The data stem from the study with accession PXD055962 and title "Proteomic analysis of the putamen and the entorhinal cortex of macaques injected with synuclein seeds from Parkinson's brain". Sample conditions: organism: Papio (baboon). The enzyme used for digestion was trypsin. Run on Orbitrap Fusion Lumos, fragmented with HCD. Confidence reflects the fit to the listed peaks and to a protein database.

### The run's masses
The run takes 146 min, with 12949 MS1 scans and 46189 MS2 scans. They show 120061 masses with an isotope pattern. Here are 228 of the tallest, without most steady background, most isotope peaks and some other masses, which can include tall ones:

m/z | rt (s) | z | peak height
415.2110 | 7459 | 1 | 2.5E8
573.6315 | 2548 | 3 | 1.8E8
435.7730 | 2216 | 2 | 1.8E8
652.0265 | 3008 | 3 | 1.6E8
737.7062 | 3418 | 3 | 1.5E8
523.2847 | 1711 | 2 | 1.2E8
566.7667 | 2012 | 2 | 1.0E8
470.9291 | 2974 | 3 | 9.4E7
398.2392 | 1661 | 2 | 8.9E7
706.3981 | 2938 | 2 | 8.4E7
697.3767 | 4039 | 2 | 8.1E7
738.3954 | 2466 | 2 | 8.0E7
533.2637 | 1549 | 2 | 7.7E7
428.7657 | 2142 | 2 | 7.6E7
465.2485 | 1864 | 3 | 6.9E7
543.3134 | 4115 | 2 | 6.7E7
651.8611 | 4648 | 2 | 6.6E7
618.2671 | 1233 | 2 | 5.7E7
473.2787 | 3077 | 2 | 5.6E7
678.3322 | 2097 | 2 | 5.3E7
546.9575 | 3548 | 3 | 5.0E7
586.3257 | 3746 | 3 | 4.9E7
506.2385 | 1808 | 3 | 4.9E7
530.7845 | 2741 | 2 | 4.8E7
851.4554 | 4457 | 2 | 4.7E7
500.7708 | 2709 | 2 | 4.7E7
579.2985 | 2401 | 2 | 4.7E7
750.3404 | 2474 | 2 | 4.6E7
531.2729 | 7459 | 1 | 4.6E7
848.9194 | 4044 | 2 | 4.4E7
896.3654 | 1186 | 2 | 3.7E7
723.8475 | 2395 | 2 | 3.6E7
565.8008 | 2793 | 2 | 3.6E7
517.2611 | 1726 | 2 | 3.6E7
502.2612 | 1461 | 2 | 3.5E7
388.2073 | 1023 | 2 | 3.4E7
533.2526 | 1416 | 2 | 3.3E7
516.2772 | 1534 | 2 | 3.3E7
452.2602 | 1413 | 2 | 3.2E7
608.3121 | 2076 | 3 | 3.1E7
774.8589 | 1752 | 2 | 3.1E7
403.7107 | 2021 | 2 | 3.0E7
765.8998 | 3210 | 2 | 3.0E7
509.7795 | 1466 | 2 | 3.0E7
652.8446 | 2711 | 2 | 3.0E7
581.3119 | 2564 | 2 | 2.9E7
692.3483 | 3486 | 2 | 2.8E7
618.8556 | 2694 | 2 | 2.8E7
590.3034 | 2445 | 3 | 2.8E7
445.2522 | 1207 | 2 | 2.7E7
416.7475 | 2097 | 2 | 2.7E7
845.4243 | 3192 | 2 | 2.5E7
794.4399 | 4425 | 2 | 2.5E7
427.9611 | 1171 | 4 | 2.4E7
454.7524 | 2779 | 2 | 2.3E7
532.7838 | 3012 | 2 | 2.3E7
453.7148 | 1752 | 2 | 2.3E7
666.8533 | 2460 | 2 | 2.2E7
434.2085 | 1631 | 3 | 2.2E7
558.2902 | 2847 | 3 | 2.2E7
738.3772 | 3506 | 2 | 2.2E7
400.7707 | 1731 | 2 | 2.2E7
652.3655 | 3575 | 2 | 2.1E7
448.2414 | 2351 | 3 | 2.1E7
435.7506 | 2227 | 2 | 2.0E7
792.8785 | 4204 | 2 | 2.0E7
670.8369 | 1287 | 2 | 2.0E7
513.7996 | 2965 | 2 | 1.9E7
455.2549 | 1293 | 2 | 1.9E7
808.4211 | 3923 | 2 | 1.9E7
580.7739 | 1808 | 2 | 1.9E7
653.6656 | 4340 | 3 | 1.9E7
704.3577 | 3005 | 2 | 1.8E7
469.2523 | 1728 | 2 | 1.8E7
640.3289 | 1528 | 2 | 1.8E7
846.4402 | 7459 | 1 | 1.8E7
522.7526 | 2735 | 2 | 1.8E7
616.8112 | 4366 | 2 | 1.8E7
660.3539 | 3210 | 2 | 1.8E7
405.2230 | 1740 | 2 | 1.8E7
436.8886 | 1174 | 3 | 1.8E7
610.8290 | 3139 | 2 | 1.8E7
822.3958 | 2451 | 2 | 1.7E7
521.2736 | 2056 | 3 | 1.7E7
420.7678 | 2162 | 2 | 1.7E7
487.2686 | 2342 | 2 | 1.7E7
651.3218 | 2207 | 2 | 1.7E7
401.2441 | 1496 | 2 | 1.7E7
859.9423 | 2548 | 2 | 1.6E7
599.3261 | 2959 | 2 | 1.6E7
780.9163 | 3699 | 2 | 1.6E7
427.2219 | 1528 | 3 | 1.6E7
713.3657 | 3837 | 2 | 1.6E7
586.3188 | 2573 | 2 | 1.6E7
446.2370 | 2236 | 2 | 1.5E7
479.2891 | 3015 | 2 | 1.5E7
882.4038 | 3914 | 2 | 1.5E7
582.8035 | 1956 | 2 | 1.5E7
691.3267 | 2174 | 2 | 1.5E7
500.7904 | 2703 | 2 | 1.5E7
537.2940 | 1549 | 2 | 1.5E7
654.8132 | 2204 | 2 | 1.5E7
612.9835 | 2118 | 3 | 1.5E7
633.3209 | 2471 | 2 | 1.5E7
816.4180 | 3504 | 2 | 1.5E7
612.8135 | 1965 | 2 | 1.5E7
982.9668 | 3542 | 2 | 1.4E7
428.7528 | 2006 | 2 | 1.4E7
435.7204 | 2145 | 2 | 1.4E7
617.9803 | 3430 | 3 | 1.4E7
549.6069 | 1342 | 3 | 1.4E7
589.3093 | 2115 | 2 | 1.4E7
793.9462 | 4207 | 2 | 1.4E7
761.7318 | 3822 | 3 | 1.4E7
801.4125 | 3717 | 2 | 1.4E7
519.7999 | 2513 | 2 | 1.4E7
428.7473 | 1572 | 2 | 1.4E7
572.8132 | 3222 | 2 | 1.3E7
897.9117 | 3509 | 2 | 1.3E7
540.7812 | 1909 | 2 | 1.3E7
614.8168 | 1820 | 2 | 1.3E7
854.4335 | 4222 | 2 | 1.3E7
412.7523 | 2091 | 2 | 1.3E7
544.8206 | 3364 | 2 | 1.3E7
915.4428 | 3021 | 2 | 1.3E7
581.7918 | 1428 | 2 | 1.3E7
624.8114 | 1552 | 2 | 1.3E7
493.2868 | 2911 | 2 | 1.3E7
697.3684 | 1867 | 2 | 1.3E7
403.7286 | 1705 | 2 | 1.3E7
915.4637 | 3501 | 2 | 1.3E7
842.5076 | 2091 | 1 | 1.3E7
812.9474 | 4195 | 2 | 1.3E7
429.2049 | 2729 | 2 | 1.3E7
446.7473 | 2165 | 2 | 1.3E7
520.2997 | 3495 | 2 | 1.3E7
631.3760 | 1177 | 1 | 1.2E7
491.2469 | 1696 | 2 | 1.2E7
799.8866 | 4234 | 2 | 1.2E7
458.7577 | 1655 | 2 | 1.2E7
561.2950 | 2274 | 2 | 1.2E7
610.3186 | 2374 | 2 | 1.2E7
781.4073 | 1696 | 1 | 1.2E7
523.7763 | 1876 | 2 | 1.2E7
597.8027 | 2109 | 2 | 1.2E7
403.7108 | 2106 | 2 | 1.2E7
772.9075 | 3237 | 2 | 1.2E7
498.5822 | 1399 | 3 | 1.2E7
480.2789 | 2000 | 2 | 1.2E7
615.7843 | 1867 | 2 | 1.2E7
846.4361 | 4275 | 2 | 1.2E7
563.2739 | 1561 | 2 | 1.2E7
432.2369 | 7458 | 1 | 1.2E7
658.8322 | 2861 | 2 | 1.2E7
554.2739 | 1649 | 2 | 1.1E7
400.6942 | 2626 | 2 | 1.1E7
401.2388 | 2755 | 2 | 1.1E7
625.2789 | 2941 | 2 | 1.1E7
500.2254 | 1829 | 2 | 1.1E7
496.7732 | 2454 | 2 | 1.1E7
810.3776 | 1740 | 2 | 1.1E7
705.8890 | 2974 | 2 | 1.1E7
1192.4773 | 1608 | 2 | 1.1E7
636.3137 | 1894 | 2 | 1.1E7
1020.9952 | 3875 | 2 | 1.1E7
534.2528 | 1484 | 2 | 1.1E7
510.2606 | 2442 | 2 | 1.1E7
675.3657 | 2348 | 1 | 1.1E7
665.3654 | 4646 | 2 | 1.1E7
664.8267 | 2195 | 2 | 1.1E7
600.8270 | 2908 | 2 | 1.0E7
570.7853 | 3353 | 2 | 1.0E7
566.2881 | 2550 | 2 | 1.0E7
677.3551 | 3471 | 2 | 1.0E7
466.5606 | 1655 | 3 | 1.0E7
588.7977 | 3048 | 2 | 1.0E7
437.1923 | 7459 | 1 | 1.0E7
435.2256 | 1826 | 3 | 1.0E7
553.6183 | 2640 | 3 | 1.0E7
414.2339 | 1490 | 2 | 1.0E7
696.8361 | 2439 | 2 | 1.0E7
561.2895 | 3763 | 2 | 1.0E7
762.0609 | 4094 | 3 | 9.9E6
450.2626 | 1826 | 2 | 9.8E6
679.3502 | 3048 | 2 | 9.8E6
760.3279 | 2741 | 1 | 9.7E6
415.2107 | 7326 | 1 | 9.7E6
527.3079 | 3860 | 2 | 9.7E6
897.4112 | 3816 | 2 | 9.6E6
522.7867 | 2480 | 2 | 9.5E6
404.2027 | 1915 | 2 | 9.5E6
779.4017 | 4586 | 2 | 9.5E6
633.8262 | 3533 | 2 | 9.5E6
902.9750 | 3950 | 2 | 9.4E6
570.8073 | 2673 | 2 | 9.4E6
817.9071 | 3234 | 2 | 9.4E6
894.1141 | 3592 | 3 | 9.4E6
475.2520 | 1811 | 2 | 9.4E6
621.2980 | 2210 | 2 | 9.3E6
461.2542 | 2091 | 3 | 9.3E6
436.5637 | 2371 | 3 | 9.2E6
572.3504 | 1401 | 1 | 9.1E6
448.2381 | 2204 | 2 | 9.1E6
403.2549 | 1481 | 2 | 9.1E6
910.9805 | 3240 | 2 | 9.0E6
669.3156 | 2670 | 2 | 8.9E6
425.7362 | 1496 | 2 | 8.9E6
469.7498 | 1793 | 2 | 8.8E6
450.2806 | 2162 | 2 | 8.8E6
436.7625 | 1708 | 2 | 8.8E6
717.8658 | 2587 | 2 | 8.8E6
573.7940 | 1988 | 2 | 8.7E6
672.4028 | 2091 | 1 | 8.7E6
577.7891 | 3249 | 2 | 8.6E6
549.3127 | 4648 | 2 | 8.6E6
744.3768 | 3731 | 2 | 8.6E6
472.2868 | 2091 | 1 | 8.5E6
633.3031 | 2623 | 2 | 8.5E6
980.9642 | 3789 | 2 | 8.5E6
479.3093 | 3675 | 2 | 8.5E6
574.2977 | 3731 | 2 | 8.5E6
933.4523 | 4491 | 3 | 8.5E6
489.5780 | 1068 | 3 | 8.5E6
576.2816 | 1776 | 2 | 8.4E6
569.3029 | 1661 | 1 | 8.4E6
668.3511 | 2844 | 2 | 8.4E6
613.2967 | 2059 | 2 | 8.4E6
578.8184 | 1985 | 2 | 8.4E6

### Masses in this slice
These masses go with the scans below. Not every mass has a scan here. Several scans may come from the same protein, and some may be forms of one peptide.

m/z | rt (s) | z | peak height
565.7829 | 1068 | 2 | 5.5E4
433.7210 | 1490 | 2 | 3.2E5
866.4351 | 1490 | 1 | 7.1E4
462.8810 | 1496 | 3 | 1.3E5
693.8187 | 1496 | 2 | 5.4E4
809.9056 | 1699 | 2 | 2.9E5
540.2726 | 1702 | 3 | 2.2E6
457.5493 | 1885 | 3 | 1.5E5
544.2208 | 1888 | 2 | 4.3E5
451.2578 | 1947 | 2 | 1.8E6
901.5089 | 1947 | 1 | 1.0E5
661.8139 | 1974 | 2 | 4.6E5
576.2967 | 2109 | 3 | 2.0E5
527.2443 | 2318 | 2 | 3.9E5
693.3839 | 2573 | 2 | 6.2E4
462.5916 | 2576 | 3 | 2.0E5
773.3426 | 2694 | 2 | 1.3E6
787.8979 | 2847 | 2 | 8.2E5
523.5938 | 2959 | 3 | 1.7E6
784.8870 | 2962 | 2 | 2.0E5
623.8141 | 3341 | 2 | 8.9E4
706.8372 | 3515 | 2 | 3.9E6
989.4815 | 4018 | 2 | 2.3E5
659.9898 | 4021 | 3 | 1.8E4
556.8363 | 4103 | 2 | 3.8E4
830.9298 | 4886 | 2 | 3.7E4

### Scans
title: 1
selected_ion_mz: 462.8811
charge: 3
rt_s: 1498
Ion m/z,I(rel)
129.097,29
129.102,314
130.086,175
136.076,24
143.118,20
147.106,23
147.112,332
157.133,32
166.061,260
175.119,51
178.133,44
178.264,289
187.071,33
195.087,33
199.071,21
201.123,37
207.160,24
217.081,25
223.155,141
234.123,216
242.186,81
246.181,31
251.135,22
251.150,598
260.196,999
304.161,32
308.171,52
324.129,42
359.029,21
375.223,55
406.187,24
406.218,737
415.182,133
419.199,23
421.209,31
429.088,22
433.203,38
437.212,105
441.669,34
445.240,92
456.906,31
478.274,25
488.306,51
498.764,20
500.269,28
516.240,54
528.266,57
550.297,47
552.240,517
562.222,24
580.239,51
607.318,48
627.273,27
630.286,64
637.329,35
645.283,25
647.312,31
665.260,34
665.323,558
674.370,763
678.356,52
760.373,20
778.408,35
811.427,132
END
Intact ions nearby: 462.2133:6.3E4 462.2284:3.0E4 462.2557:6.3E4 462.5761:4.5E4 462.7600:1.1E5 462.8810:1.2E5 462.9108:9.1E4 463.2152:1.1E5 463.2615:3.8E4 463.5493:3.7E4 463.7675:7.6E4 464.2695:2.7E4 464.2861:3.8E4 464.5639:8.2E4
Peptide: LHLGGEAEM(+15.99)EER
Confidence: 0.90
Protein: LanC-like protein 2 (LANCL2, A0A096NW13, Papio anubis)
Labelled peaks:
175.119	y1
223.155	a2
251.150	b2
304.161	y2
433.203	y3
478.274	b5
516.240	y4-64
562.222	y4-18
580.239	y4
607.318	b6
645.283	y5-64
678.356	b7
Further peaks fit a co-eluting peptide: IHGEIDIK [z=2] - y1 147.112, y2 260.196, b3 308.171, y3 375.223, b4 437.212, y4 488.306, b5 550.297, b6 665.323, y6 674.370, b7 778.408, y7 811.427

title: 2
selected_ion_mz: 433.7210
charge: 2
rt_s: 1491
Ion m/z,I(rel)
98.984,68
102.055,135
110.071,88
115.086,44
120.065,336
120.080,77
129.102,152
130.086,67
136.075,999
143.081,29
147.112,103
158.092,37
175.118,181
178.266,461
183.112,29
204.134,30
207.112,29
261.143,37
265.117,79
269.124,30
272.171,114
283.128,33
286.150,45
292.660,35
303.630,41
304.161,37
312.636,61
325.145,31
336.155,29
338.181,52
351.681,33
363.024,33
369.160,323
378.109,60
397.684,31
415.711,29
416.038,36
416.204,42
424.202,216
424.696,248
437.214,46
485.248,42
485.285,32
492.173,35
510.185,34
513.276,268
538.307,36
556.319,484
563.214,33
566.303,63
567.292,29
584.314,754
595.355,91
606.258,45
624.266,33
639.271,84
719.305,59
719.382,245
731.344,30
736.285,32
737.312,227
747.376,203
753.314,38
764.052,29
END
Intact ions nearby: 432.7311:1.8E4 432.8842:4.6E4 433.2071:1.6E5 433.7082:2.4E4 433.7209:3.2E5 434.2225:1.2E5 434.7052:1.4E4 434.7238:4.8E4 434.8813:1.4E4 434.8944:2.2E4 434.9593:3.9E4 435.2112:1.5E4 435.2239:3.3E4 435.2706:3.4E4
Peptide: ERLNAYT
Confidence: 0.90
Protein: Neuronal membrane glycoprotein M6-a (GPM6A, A0A8I5MVU4, Papio anubis)
Labelled peaks:
102.055	a1
120.065	y1
136.075	imm(Y)
265.117	y2-18
269.124	b2-17
283.128	y2
286.150	b2
292.660	b5(2+)
336.155	y3-18
485.285	a4
513.276	b4
556.319	a5
566.303	b5-18
567.292	b5-17
584.314	b5
719.382	y6-18
747.376	b6

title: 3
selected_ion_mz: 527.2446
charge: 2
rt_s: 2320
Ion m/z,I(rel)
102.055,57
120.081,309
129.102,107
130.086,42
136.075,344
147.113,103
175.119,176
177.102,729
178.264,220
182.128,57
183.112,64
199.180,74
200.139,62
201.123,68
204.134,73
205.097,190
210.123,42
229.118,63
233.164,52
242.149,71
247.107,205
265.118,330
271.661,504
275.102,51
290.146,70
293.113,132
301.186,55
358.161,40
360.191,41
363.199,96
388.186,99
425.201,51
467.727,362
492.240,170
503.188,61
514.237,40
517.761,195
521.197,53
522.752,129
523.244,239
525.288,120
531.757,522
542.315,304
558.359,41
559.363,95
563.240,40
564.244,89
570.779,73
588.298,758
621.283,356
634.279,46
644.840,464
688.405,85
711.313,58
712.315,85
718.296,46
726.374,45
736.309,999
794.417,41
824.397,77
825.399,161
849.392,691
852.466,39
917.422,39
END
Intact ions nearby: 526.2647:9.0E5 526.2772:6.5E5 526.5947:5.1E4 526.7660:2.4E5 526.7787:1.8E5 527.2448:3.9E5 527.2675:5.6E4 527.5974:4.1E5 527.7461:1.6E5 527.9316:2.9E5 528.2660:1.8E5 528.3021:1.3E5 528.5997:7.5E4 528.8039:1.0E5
Peptide: GFLDEETSR
Confidence: 0.99
Protein: Plectin (PLEC, A0A8I5N612, Papio anubis)
Labelled peaks:
102.055	imm(E)
120.081	imm(F)
175.119	y1
177.102	a2
205.097	b2
358.161	int LDE
363.199	y3
425.201	y7(2+)
492.240	y4
621.283	y5
718.296	y6-18
736.309	y6
849.392	y7

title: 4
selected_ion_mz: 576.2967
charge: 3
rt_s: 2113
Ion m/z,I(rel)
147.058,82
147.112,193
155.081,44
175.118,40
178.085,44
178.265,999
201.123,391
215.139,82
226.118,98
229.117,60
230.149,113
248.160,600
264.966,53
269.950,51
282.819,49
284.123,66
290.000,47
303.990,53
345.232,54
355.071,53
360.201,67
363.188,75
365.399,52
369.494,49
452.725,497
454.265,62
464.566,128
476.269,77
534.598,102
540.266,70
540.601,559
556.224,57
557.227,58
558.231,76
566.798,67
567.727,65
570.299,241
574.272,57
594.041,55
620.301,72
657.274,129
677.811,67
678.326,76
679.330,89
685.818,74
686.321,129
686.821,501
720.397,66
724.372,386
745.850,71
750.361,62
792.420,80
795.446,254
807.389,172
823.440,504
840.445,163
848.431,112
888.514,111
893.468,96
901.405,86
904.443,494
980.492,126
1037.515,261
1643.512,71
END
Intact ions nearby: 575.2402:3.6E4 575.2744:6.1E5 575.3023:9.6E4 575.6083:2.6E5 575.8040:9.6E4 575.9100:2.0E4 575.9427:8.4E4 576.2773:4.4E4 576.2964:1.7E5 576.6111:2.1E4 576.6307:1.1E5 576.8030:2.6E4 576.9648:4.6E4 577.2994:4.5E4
Peptide: RAEGVGPGVPGEVEM(+15.99)VK
Confidence: 0.90
Protein: Mitogen-activated protein kinase (MAPK3, A0A096NHR1, Papio anubis)
Labelled peaks:
147.112	y1
284.123	int PGE
452.725	y8(2+)
570.299	b6
724.372	b8
750.361	y6
795.446	a9
807.389	y7
823.440	b9
840.445	y8-64
904.443	y8

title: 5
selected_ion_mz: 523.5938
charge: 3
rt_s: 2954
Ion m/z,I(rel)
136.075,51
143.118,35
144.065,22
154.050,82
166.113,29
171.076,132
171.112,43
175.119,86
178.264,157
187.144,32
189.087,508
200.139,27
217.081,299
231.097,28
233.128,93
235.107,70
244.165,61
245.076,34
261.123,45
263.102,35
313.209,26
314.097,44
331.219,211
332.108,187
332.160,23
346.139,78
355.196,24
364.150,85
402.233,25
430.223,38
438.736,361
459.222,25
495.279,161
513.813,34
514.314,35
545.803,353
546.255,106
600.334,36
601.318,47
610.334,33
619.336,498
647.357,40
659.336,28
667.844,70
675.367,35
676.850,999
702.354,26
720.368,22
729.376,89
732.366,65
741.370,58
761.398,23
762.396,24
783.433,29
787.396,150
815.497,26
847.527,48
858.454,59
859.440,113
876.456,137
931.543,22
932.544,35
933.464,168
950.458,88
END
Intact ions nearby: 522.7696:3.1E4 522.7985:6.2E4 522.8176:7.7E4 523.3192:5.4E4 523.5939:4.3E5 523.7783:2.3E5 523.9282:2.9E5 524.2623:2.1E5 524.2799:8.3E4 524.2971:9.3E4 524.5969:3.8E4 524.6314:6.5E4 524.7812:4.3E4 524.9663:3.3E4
Peptide: SEDFTLPAYVDRR
Confidence: 0.99
Protein: Cytochrome c oxidase subunit 4 isoform 1, mitochondrial (A0A8I5NLI3, Papio anubis)
Labelled peaks:
136.075	imm(Y)
166.113	y2(2+)
175.119	y1
189.087	a2
217.081	b2
235.107	int AY
245.076	int ED
263.102	int DF
313.209	y2-18
314.097	b3-18
331.219	y2
332.108	b3
332.160	int PAY
346.139	int DFT-18
364.150	int DFT
430.223	y7-17(2+)
438.736	y7(2+)
495.279	y8(2+)
545.803	y9(2+)
546.255	int PAYVD
610.334	y10-18(2+)
619.336	y10(2+)
667.844	y11-18(2+)
676.850	y11(2+)
702.354	int PAYVDR
732.366	y12-18(2+)
741.370	y12(2+)
761.398	y6-18
858.454	y7-18
859.440	y7-17

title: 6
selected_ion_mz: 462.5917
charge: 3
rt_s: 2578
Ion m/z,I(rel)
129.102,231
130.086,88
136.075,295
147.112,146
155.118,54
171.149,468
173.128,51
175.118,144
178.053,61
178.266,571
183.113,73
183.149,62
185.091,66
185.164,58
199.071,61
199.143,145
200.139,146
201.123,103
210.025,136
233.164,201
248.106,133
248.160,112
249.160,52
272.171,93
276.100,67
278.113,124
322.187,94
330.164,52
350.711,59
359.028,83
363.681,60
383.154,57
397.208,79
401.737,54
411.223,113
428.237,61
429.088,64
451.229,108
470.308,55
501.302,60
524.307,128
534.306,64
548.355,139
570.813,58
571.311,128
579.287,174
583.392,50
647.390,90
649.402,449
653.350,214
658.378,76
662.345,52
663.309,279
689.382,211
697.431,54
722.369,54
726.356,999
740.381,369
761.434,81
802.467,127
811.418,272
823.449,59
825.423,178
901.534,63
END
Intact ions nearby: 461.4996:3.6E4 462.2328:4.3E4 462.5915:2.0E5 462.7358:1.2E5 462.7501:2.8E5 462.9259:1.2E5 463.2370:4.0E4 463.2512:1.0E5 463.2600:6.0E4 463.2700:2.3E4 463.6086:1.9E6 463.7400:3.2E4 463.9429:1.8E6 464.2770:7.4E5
Peptide: NLQEVLGEDKLK
Confidence: 0.90
Protein: Tyrosine--tRNA ligase (YARS1, A0A096N3E1, Papio anubis)
Labelled peaks:
129.102	y1-18
130.086	y1-17
147.112	y1
200.139	a2
401.737	y7(2+)
570.813	y10-18(2+)
571.311	y10-17(2+)
689.382	y6
802.467	y7
901.534	y8

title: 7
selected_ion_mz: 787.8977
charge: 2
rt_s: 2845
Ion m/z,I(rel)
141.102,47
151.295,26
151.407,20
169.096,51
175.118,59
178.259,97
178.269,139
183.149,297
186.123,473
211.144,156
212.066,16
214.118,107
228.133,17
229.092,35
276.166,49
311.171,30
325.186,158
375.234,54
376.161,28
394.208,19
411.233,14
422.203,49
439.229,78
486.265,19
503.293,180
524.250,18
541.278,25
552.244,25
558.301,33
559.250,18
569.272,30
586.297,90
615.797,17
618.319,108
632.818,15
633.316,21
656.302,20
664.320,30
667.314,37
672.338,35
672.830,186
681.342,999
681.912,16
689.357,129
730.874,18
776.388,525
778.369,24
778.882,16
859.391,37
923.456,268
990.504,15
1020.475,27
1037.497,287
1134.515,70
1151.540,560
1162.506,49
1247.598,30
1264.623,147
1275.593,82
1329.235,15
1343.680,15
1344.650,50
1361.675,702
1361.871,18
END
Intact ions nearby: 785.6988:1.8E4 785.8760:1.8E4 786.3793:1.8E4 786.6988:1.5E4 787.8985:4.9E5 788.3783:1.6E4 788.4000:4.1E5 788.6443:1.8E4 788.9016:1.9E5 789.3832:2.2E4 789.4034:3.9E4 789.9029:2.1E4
Peptide: NVPLNNFSADQVTR
Confidence: 0.99
Protein: NADH dehydrogenase [ubiquinone] 1 alpha subcomplex subunit 2 (NDUFA2, A0A2I3LYX9, Papio anubis)
Labelled peaks:
175.118	y1
183.149	int PL-28
186.123	a2
211.144	int PL
214.118	b2
228.133	int LN
229.092	int NN
276.166	y2
311.171	b3
325.186	int PLN
375.234	y3
376.161	int NNF
439.229	int PLNN
486.265	y4-17
503.293	y4
586.297	int PLNNF
618.319	y5
632.818	y11(2+)
633.316	y11(2+) M+1
672.830	y12-17(2+)
681.342	y12(2+)
689.357	y6
730.874	y13(2+)
776.388	y7
923.456	y8
1020.475	y9-17
1037.497	y9
1134.515	y10-17
1151.540	y10
1247.598	y11-17
1264.623	y11
1344.650	y12-17
1361.675	y12

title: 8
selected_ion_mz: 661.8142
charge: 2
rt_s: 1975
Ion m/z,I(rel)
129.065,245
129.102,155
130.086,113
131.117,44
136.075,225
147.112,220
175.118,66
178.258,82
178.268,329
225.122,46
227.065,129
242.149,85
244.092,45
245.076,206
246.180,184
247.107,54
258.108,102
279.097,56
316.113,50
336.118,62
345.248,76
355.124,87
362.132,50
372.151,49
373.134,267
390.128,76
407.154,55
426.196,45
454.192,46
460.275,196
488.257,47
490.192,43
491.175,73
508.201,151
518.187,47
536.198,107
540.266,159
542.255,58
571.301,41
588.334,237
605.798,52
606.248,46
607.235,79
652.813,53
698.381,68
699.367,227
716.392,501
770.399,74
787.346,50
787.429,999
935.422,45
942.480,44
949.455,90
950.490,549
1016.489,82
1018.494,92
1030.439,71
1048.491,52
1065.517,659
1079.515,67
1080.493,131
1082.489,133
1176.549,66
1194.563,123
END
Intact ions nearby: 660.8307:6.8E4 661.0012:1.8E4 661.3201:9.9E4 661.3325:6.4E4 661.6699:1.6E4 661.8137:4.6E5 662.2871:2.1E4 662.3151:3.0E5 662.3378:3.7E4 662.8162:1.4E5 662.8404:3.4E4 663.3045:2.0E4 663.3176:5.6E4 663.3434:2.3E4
Peptide: GAEDYAQQDVVK
Confidence: 0.99
Protein: 2',3'-cyclic-nucleotide 3'-phosphodiesterase (CNP, A0A096P5R1, Papio anubis)
Labelled peaks:
129.065	b2
129.102	y1-18
130.086	y1-17
136.075	imm(Y)
147.112	y1
227.065	int ED-18
244.092	int QD
245.076	int ED
246.180	y2
258.108	b3
279.097	int DY
316.113	int AED
345.248	y3
355.124	b4-18
372.151	int QQD
373.134	b4
460.275	y4
508.201	a5
518.187	b5-18
536.198	b5
571.301	y5-17
588.334	y5
607.235	b6
652.813	precursor-18(2+)
698.381	y6-18
699.367	y6-17
716.392	y6
770.399	y7-17
787.429	y7
950.490	y8
1048.491	y9-17
1065.517	y9
1176.549	y10-18
1194.563	y10

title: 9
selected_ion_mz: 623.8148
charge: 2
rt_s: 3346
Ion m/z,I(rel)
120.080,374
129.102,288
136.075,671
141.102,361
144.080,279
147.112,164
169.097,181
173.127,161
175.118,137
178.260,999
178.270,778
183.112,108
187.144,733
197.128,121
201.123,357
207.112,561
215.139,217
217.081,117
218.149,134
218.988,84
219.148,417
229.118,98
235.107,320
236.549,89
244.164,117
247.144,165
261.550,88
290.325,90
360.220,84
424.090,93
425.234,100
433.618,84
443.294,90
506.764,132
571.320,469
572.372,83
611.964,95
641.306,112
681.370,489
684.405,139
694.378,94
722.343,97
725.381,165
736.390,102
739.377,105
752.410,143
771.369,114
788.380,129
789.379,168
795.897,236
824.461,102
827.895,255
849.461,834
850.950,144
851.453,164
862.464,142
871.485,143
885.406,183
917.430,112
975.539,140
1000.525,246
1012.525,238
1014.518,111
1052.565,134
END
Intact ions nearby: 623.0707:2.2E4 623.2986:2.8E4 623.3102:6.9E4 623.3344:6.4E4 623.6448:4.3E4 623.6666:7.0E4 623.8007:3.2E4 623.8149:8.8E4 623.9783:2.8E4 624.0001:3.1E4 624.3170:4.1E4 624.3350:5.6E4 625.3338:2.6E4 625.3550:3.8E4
Peptide: SFYPAPGPWPK
Confidence: 0.99
Protein: MTCL family member 3 (MTCL3, A0A096N255, Papio anubis)
Labelled peaks:
120.080	imm(F)
129.102	y1-18
136.075	imm(Y)
147.112	y1
207.112	a2
235.107	b2
244.164	y2
425.234	y8(2+)
506.764	y9(2+)
681.370	y6
752.410	y7
849.461	y8
1012.525	y9

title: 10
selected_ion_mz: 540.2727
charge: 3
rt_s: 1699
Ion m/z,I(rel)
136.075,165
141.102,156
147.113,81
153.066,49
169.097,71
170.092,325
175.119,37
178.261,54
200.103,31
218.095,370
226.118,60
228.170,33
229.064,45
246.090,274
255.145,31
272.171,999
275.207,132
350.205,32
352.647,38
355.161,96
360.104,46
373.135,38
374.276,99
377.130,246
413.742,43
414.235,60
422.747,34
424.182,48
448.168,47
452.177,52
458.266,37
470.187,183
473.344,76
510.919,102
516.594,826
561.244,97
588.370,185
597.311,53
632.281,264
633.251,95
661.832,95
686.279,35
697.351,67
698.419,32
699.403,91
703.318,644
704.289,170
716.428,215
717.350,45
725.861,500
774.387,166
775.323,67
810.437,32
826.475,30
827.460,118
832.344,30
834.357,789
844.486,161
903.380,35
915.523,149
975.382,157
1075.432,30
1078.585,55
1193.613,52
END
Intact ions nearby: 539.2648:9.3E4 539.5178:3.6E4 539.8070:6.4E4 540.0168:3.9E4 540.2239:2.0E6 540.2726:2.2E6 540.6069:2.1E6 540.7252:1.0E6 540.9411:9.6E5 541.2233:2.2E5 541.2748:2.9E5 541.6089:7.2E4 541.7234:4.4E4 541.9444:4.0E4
Peptide: APGAEDYAQQDVVKK
Confidence: 0.99
Protein: 2',3'-cyclic-nucleotide 3'-phosphodiesterase (CNP, A0A096P5R1, Papio anubis)
Labelled peaks:
136.075	imm(Y)
141.102	a2
147.113	y1
169.097	b2
226.118	b3
275.207	y2
350.205	y6-17(2+)
355.161	int PGAE
373.135	int GAED
374.276	y3
413.742	y7-18(2+)
414.235	y7-17(2+)
422.747	y7(2+)
458.266	y8(2+)
470.187	int PGAED
473.344	y4
516.594	y14(3+)
588.370	y5
597.311	y10(2+)
633.251	int PGAEDY
661.832	y11(2+)
686.279	b7-18
697.351	y12(2+)
698.419	y6-18
699.403	y6-17
704.289	b7
716.428	y6
717.350	y13-17(2+)
725.861	y13(2+)
774.387	y14(2+)
775.323	b8
826.475	y7-18
827.460	y7-17
844.486	y7
903.380	b9
915.523	y8
1078.585	y9
1193.613	y10

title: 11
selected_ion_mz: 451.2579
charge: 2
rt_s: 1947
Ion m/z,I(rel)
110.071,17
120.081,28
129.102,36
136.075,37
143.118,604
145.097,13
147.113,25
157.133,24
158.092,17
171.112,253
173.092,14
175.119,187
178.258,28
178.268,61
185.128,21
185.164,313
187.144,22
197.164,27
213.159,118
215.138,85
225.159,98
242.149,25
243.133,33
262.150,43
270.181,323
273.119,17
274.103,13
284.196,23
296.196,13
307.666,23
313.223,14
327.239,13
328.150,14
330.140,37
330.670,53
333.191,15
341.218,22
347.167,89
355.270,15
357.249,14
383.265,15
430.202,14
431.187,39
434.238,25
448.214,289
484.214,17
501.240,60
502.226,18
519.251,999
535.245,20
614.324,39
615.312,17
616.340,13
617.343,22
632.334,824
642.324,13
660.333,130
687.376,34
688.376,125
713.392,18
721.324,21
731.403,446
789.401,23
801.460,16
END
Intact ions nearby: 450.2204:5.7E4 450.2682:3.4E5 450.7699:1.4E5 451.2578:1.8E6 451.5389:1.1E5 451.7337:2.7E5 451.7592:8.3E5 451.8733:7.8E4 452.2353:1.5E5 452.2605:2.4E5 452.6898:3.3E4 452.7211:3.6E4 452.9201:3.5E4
Peptide: GIVIATGDR
Confidence: 0.99
Protein: Sodium/potassium-transporting ATPase subunit alpha (ATP1A2, A0A096ML67, Papio anubis)
Labelled peaks:
143.118	a2
145.097	int AT-28
157.133	int IA-28
158.092	y1-17
171.112	b2
173.092	int AT
175.119	y1
185.128	int IA
185.164	int IV-28
213.159	int IV
270.181	b3
273.119	y2-17
274.103	int TGD
284.196	int VIA
307.666	y6-18(2+)
330.140	y3-17
347.167	y3
355.270	a4
383.265	b4
430.202	y4-18
431.187	y4-17
448.214	y4
501.240	y5-18
502.226	y5-17
519.251	y5
614.324	y6-18
615.312	y6-17
632.334	y6
713.392	y7-18
731.403	y7

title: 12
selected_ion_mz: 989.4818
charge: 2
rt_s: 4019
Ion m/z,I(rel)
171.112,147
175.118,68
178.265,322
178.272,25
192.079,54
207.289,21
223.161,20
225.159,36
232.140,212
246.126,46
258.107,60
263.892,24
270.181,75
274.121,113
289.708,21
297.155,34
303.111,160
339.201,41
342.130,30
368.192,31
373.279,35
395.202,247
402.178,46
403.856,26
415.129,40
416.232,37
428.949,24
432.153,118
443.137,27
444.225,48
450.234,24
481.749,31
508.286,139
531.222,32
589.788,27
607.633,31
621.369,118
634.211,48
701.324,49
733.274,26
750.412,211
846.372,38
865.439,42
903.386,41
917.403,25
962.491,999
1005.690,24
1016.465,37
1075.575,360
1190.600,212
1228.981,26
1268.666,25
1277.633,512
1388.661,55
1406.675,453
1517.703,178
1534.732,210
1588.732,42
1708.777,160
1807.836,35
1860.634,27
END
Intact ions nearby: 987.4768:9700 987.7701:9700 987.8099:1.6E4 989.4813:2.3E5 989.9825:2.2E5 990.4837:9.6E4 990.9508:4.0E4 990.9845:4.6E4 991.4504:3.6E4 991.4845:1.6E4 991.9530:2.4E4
Peptide: AVVC(+71.04)QESDLPDELLYGR
Confidence: 0.90
Protein: LanC-like protein 2 (LANCL2, A0A096NW13, Papio anubis)
Labelled peaks:
171.112	b2
175.118	y1
232.140	y2
246.126	int VC(+71.04)-28
258.107	int QE
270.181	b3
274.121	int VC(+71.04)
303.111	int C(+71.04)Q
342.130	int PDE
395.202	y3
402.178	int VC(+71.04)Q
416.232	a4
432.153	int C(+71.04)QE
444.225	b4
481.749	y8(2+)
508.286	y4
531.222	int VC(+71.04)QE
621.369	y5
701.324	b6
750.412	y6
846.372	y14-17(2+)
865.439	y7
903.386	b8
962.491	y8
1016.465	b9
1075.575	y9
1190.600	y10
1277.633	y11
1388.661	y12-18
1406.675	y12
1517.703	y13-17
1534.732	y13
1708.777	y14
1807.836	y15

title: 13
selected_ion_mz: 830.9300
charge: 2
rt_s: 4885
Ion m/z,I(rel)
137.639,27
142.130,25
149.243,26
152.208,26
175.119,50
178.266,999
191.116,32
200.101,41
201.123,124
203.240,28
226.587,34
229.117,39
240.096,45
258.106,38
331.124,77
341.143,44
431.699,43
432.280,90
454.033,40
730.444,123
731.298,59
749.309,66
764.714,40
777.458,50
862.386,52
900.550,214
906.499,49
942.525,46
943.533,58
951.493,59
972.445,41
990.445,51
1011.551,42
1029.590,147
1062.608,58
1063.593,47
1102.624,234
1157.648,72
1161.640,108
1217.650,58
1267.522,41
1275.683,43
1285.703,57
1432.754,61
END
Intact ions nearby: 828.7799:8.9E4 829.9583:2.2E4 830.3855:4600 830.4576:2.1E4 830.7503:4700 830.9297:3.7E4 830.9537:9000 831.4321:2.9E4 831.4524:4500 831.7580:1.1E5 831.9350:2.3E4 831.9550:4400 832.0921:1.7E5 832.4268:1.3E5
Peptide: DLSQDPVELATFGLR
Confidence: 0.90
Protein: Evolutionarily conserved signaling intermediate in Toll pathway, mitochondrial (ECSIT, A0A0A0MUD4, Papio anubis)
Labelled peaks:
175.119	y1
201.123	a2
229.117	b2
777.458	y7
906.499	y8
1102.624	y10
1217.650	y11
1432.754	y13

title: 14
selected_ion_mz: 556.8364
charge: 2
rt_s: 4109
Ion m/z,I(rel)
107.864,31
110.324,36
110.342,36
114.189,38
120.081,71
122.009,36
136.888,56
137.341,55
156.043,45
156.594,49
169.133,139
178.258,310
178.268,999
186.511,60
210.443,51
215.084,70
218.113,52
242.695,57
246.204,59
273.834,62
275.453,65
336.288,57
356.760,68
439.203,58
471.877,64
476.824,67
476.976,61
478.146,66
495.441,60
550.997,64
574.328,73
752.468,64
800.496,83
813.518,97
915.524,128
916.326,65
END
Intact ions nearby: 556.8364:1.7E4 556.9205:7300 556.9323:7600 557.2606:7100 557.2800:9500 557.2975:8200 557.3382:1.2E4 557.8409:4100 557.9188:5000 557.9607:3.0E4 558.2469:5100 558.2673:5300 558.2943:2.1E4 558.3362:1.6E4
Peptide: AAAVLLRWGR
Confidence: 0.50
Protein: Glutaredoxin-related protein 5, mitochondrial (GLRX5, A0A096NJL4, Papio anubis), if the peptide is right
Labelled peaks:
574.328	y4
800.496	y6

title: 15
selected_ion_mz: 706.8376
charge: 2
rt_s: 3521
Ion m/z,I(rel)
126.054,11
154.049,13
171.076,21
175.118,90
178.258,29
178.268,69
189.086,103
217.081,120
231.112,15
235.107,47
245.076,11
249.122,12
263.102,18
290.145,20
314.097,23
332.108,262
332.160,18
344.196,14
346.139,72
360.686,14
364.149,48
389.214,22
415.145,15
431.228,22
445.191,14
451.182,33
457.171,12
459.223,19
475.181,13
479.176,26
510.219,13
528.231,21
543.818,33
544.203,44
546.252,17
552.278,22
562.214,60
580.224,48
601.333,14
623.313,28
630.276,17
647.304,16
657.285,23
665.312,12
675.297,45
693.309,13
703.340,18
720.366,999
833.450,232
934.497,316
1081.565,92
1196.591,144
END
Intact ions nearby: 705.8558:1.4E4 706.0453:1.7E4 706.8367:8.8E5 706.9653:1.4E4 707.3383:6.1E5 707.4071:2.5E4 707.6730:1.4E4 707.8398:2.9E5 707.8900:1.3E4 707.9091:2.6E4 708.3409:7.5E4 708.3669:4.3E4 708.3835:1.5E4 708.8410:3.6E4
Against scan 5, this peptide measures about 156.10 Da lighter. Recurring here: that scan's b2, b3 and y1. Moved by the same mass, divided by the ion's charge: scan 5's y7(2+) to 360.686 (y6(2+) here).
Peptide: SEDFTLPAYVDR
Confidence: 0.99
Protein: Cytochrome c oxidase subunit 4 isoform 1, mitochondrial (A0A8I5NLI3, Papio anubis)
Labelled peaks:
175.118	y1
189.086	a2
217.081	b2
231.112	int FT-18
235.107	int AY
245.076	int ED
249.122	int FT
263.102	int DF
290.145	y2
314.097	b3-18
332.108	b3
332.160	int PAY
346.139	int DFT-18
360.686	y6(2+)
364.149	int DFT
389.214	y3
431.228	int PAYV
451.182	a4
479.176	b4
546.252	int PAYVD
552.278	y4
562.214	b5-18
580.224	b5
623.313	y5
665.312	a6
675.297	b6-18
693.309	b6
703.340	y6-17
720.366	y6
833.450	y7
934.497	y8
1081.565	y9
1196.591	y10

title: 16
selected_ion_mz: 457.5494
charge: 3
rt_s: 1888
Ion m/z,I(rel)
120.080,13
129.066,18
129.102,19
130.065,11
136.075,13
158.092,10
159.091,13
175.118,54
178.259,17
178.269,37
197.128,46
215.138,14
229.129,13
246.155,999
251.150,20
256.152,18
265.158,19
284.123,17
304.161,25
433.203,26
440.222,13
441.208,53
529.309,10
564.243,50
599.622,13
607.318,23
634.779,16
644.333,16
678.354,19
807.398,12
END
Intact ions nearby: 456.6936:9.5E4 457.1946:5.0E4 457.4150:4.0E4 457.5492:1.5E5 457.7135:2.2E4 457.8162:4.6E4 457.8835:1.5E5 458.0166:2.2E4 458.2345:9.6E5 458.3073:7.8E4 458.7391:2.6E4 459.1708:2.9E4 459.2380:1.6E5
Relative to scan 1, the neutral mass is about 16.00 Da lighter. Shared peaks include scan 1's b2, b6, b7, y1, y2 and y3. Shifted by that mass: scan 1's y4 to 564.243.
Peptide: LHLGGEAEMEER
Confidence: 0.90
Protein: LanC-like protein 2 (LANCL2, A0A096NW13, Papio anubis)
Labelled peaks:
158.092	y1-17
175.118	y1
251.150	b2
304.161	y2
433.203	y3
564.243	y4
607.318	b6
678.354	b7
807.398	b8

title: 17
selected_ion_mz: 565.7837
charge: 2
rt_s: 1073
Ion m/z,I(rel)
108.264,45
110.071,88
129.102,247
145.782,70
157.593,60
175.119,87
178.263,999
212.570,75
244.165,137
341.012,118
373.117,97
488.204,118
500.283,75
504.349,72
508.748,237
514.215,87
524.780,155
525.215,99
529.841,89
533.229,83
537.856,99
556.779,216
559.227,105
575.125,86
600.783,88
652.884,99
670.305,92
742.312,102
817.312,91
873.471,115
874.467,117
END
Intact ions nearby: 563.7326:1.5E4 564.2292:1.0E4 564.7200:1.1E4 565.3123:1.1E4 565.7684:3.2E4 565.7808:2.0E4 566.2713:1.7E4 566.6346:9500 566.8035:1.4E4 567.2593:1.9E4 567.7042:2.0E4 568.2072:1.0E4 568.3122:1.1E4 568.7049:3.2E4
Peptide: no confident match

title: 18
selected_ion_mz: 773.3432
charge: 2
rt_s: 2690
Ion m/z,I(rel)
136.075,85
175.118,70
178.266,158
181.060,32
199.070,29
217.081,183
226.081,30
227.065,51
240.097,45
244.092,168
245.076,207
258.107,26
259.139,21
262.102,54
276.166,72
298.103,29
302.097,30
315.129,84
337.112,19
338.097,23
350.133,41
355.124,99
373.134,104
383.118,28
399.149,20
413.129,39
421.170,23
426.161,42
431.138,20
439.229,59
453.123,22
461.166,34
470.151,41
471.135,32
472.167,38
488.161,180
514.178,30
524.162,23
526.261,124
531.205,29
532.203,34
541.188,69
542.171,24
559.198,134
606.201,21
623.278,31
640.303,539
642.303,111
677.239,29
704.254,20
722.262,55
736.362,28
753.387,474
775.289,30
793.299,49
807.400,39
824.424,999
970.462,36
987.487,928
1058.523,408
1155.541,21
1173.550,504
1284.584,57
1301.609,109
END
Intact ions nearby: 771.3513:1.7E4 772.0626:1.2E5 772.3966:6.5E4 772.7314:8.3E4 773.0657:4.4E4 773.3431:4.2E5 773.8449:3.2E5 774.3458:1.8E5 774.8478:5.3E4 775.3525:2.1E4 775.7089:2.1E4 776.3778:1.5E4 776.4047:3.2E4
Peptide: DEQDAYAINSYTR
Confidence: 0.99
Protein: Acetyl-CoA acetyltransferase, mitochondrial (ACAT1, A0A096MZB0, Papio anubis)
Labelled peaks:
136.075	imm(Y)
175.118	y1
217.081	a2
227.065	b2-18
240.097	int EQ-18
244.092	int QD
245.076	b2
258.107	int EQ
259.139	y2-17
276.166	y2
315.129	int QDA
350.133	int DAY
355.124	b3-18
373.134	b3
421.170	int DAYA
439.229	y3
470.151	b4-18
471.135	b4-17
488.161	b4
526.261	y4
531.205	a5
541.188	b5-18
542.171	b5-17
559.198	b5
623.278	y5-17
640.303	y5
642.303	y11-18(2+)
704.254	b6-18
722.262	b6
736.362	y6-17
753.387	y6
775.289	b7-18
793.299	b7
807.400	y7-17
824.424	y7
970.462	y8-17
987.487	y8
1058.523	y9
1155.541	y10-18
1173.550	y10
1284.584	y11-17
1301.609	y11

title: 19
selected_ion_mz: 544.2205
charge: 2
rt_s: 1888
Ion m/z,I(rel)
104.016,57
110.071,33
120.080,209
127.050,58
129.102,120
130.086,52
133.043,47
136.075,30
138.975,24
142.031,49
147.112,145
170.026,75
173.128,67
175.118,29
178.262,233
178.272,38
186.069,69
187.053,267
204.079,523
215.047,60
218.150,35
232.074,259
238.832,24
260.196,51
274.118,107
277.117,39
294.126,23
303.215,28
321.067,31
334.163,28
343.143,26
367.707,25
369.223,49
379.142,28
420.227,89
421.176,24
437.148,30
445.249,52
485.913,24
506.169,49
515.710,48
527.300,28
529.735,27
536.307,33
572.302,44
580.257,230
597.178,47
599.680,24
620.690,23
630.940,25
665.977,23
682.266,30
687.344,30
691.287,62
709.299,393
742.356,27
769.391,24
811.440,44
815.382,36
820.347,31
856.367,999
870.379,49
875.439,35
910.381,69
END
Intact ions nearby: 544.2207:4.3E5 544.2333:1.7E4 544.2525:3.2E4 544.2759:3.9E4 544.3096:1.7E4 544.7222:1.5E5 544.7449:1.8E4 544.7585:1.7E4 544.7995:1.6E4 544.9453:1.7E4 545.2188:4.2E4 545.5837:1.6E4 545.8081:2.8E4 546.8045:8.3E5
Peptide: GC(+71.04)FEC(+57.02)C(+57.02)IK
Confidence: 0.90
Protein: Neuronal membrane glycoprotein M6-a (GPM6A, A0A8I5MVU4, Papio anubis)
Labelled peaks:
120.080	imm(F)
129.102	y1-18
130.086	y1-17
133.043	imm(C(cam))
147.112	y1
204.079	a2
232.074	b2
260.196	y2
277.117	int FE
321.067	int C(+57.02)C(+57.02)
379.142	b3
420.227	y3
437.148	int FEC(+57.02)
515.710	y7(2+)
580.257	y4
597.178	int FEC(+57.02)C(+57.02)
691.287	y5-18
709.299	y5
856.367	y6

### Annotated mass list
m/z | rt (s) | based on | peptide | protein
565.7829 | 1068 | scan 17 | not assigned | -
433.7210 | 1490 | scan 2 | ERLNAYT | GPM6A
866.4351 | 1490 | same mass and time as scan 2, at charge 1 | ERLNAYT | GPM6A
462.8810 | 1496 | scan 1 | LHLGGEAEM(+15.99)EER | LANCL2
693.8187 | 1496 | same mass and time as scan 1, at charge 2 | LHLGGEAEM(+15.99)EER | LANCL2
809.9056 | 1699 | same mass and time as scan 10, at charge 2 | APGAEDYAQQDVVKK | CNP
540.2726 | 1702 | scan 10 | APGAEDYAQQDVVKK | CNP
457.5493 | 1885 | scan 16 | LHLGGEAEMEER | LANCL2
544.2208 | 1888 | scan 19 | GC(+71.04)FEC(+57.02)C(+57.02)IK | GPM6A
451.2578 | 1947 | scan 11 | GIVIATGDR | ATP1A2
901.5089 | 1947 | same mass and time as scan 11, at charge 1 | GIVIATGDR | ATP1A2
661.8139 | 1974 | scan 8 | GAEDYAQQDVVK | CNP
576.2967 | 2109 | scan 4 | RAEGVGPGVPGEVEM(+15.99)VK | MAPK3
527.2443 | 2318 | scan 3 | GFLDEETSR | PLEC
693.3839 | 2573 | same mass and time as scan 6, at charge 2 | NLQEVLGEDKLK | YARS1
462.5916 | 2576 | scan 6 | NLQEVLGEDKLK | YARS1
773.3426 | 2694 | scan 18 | DEQDAYAINSYTR | ACAT1
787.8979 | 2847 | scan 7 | NVPLNNFSADQVTR | NDUFA2
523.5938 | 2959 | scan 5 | SEDFTLPAYVDRR | Cytochrome c oxidase subunit 4 isoform 1, mitochondrial (A0A8I5NLI3)
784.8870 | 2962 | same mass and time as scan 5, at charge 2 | SEDFTLPAYVDRR | Cytochrome c oxidase subunit 4 isoform 1, mitochondrial (A0A8I5NLI3)
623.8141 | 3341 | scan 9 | SFYPAPGPWPK | MTCL3
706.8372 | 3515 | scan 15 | SEDFTLPAYVDR | Cytochrome c oxidase subunit 4 isoform 1, mitochondrial (A0A8I5NLI3)
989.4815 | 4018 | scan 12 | AVVC(+71.04)QESDLPDELLYGR | LANCL2
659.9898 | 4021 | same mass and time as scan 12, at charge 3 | AVVC(+71.04)QESDLPDELLYGR | LANCL2
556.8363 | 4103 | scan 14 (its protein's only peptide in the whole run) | AAAVLLRWGR (only a guess) | GLRX5, if the peptide is right (rests on one peptide)
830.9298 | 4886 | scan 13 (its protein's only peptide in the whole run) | DLSQDPVELATFGLR | ECSIT (rests on one peptide)

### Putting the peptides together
- Scans 1, 12 and 16: 2 peptides of LanC-like protein 2 (LANCL2, A0A096NW13, Papio anubis). These scans cover residues 11-22 and 184-200 of its 450 residues.
- Scans 2 and 19: 2 peptides of Neuronal membrane glycoprotein M6-a (GPM6A, A0A8I5MVU4, Papio anubis). These scans cover residues 13-20 and 272-278 of its 278 residues.
- Scans 5 and 15: 2 peptides of Cytochrome c oxidase subunit 4 isoform 1, mitochondrial (A0A8I5NLI3, Papio anubis). These scans cover residues 156-168 of its 341 residues.
- Scans 8 and 10: 2 peptides of 2',3'-cyclic-nucleotide 3'-phosphodiesterase (CNP, A0A096P5R1, Papio anubis). These scans cover residues 262-276 of its 421 residues.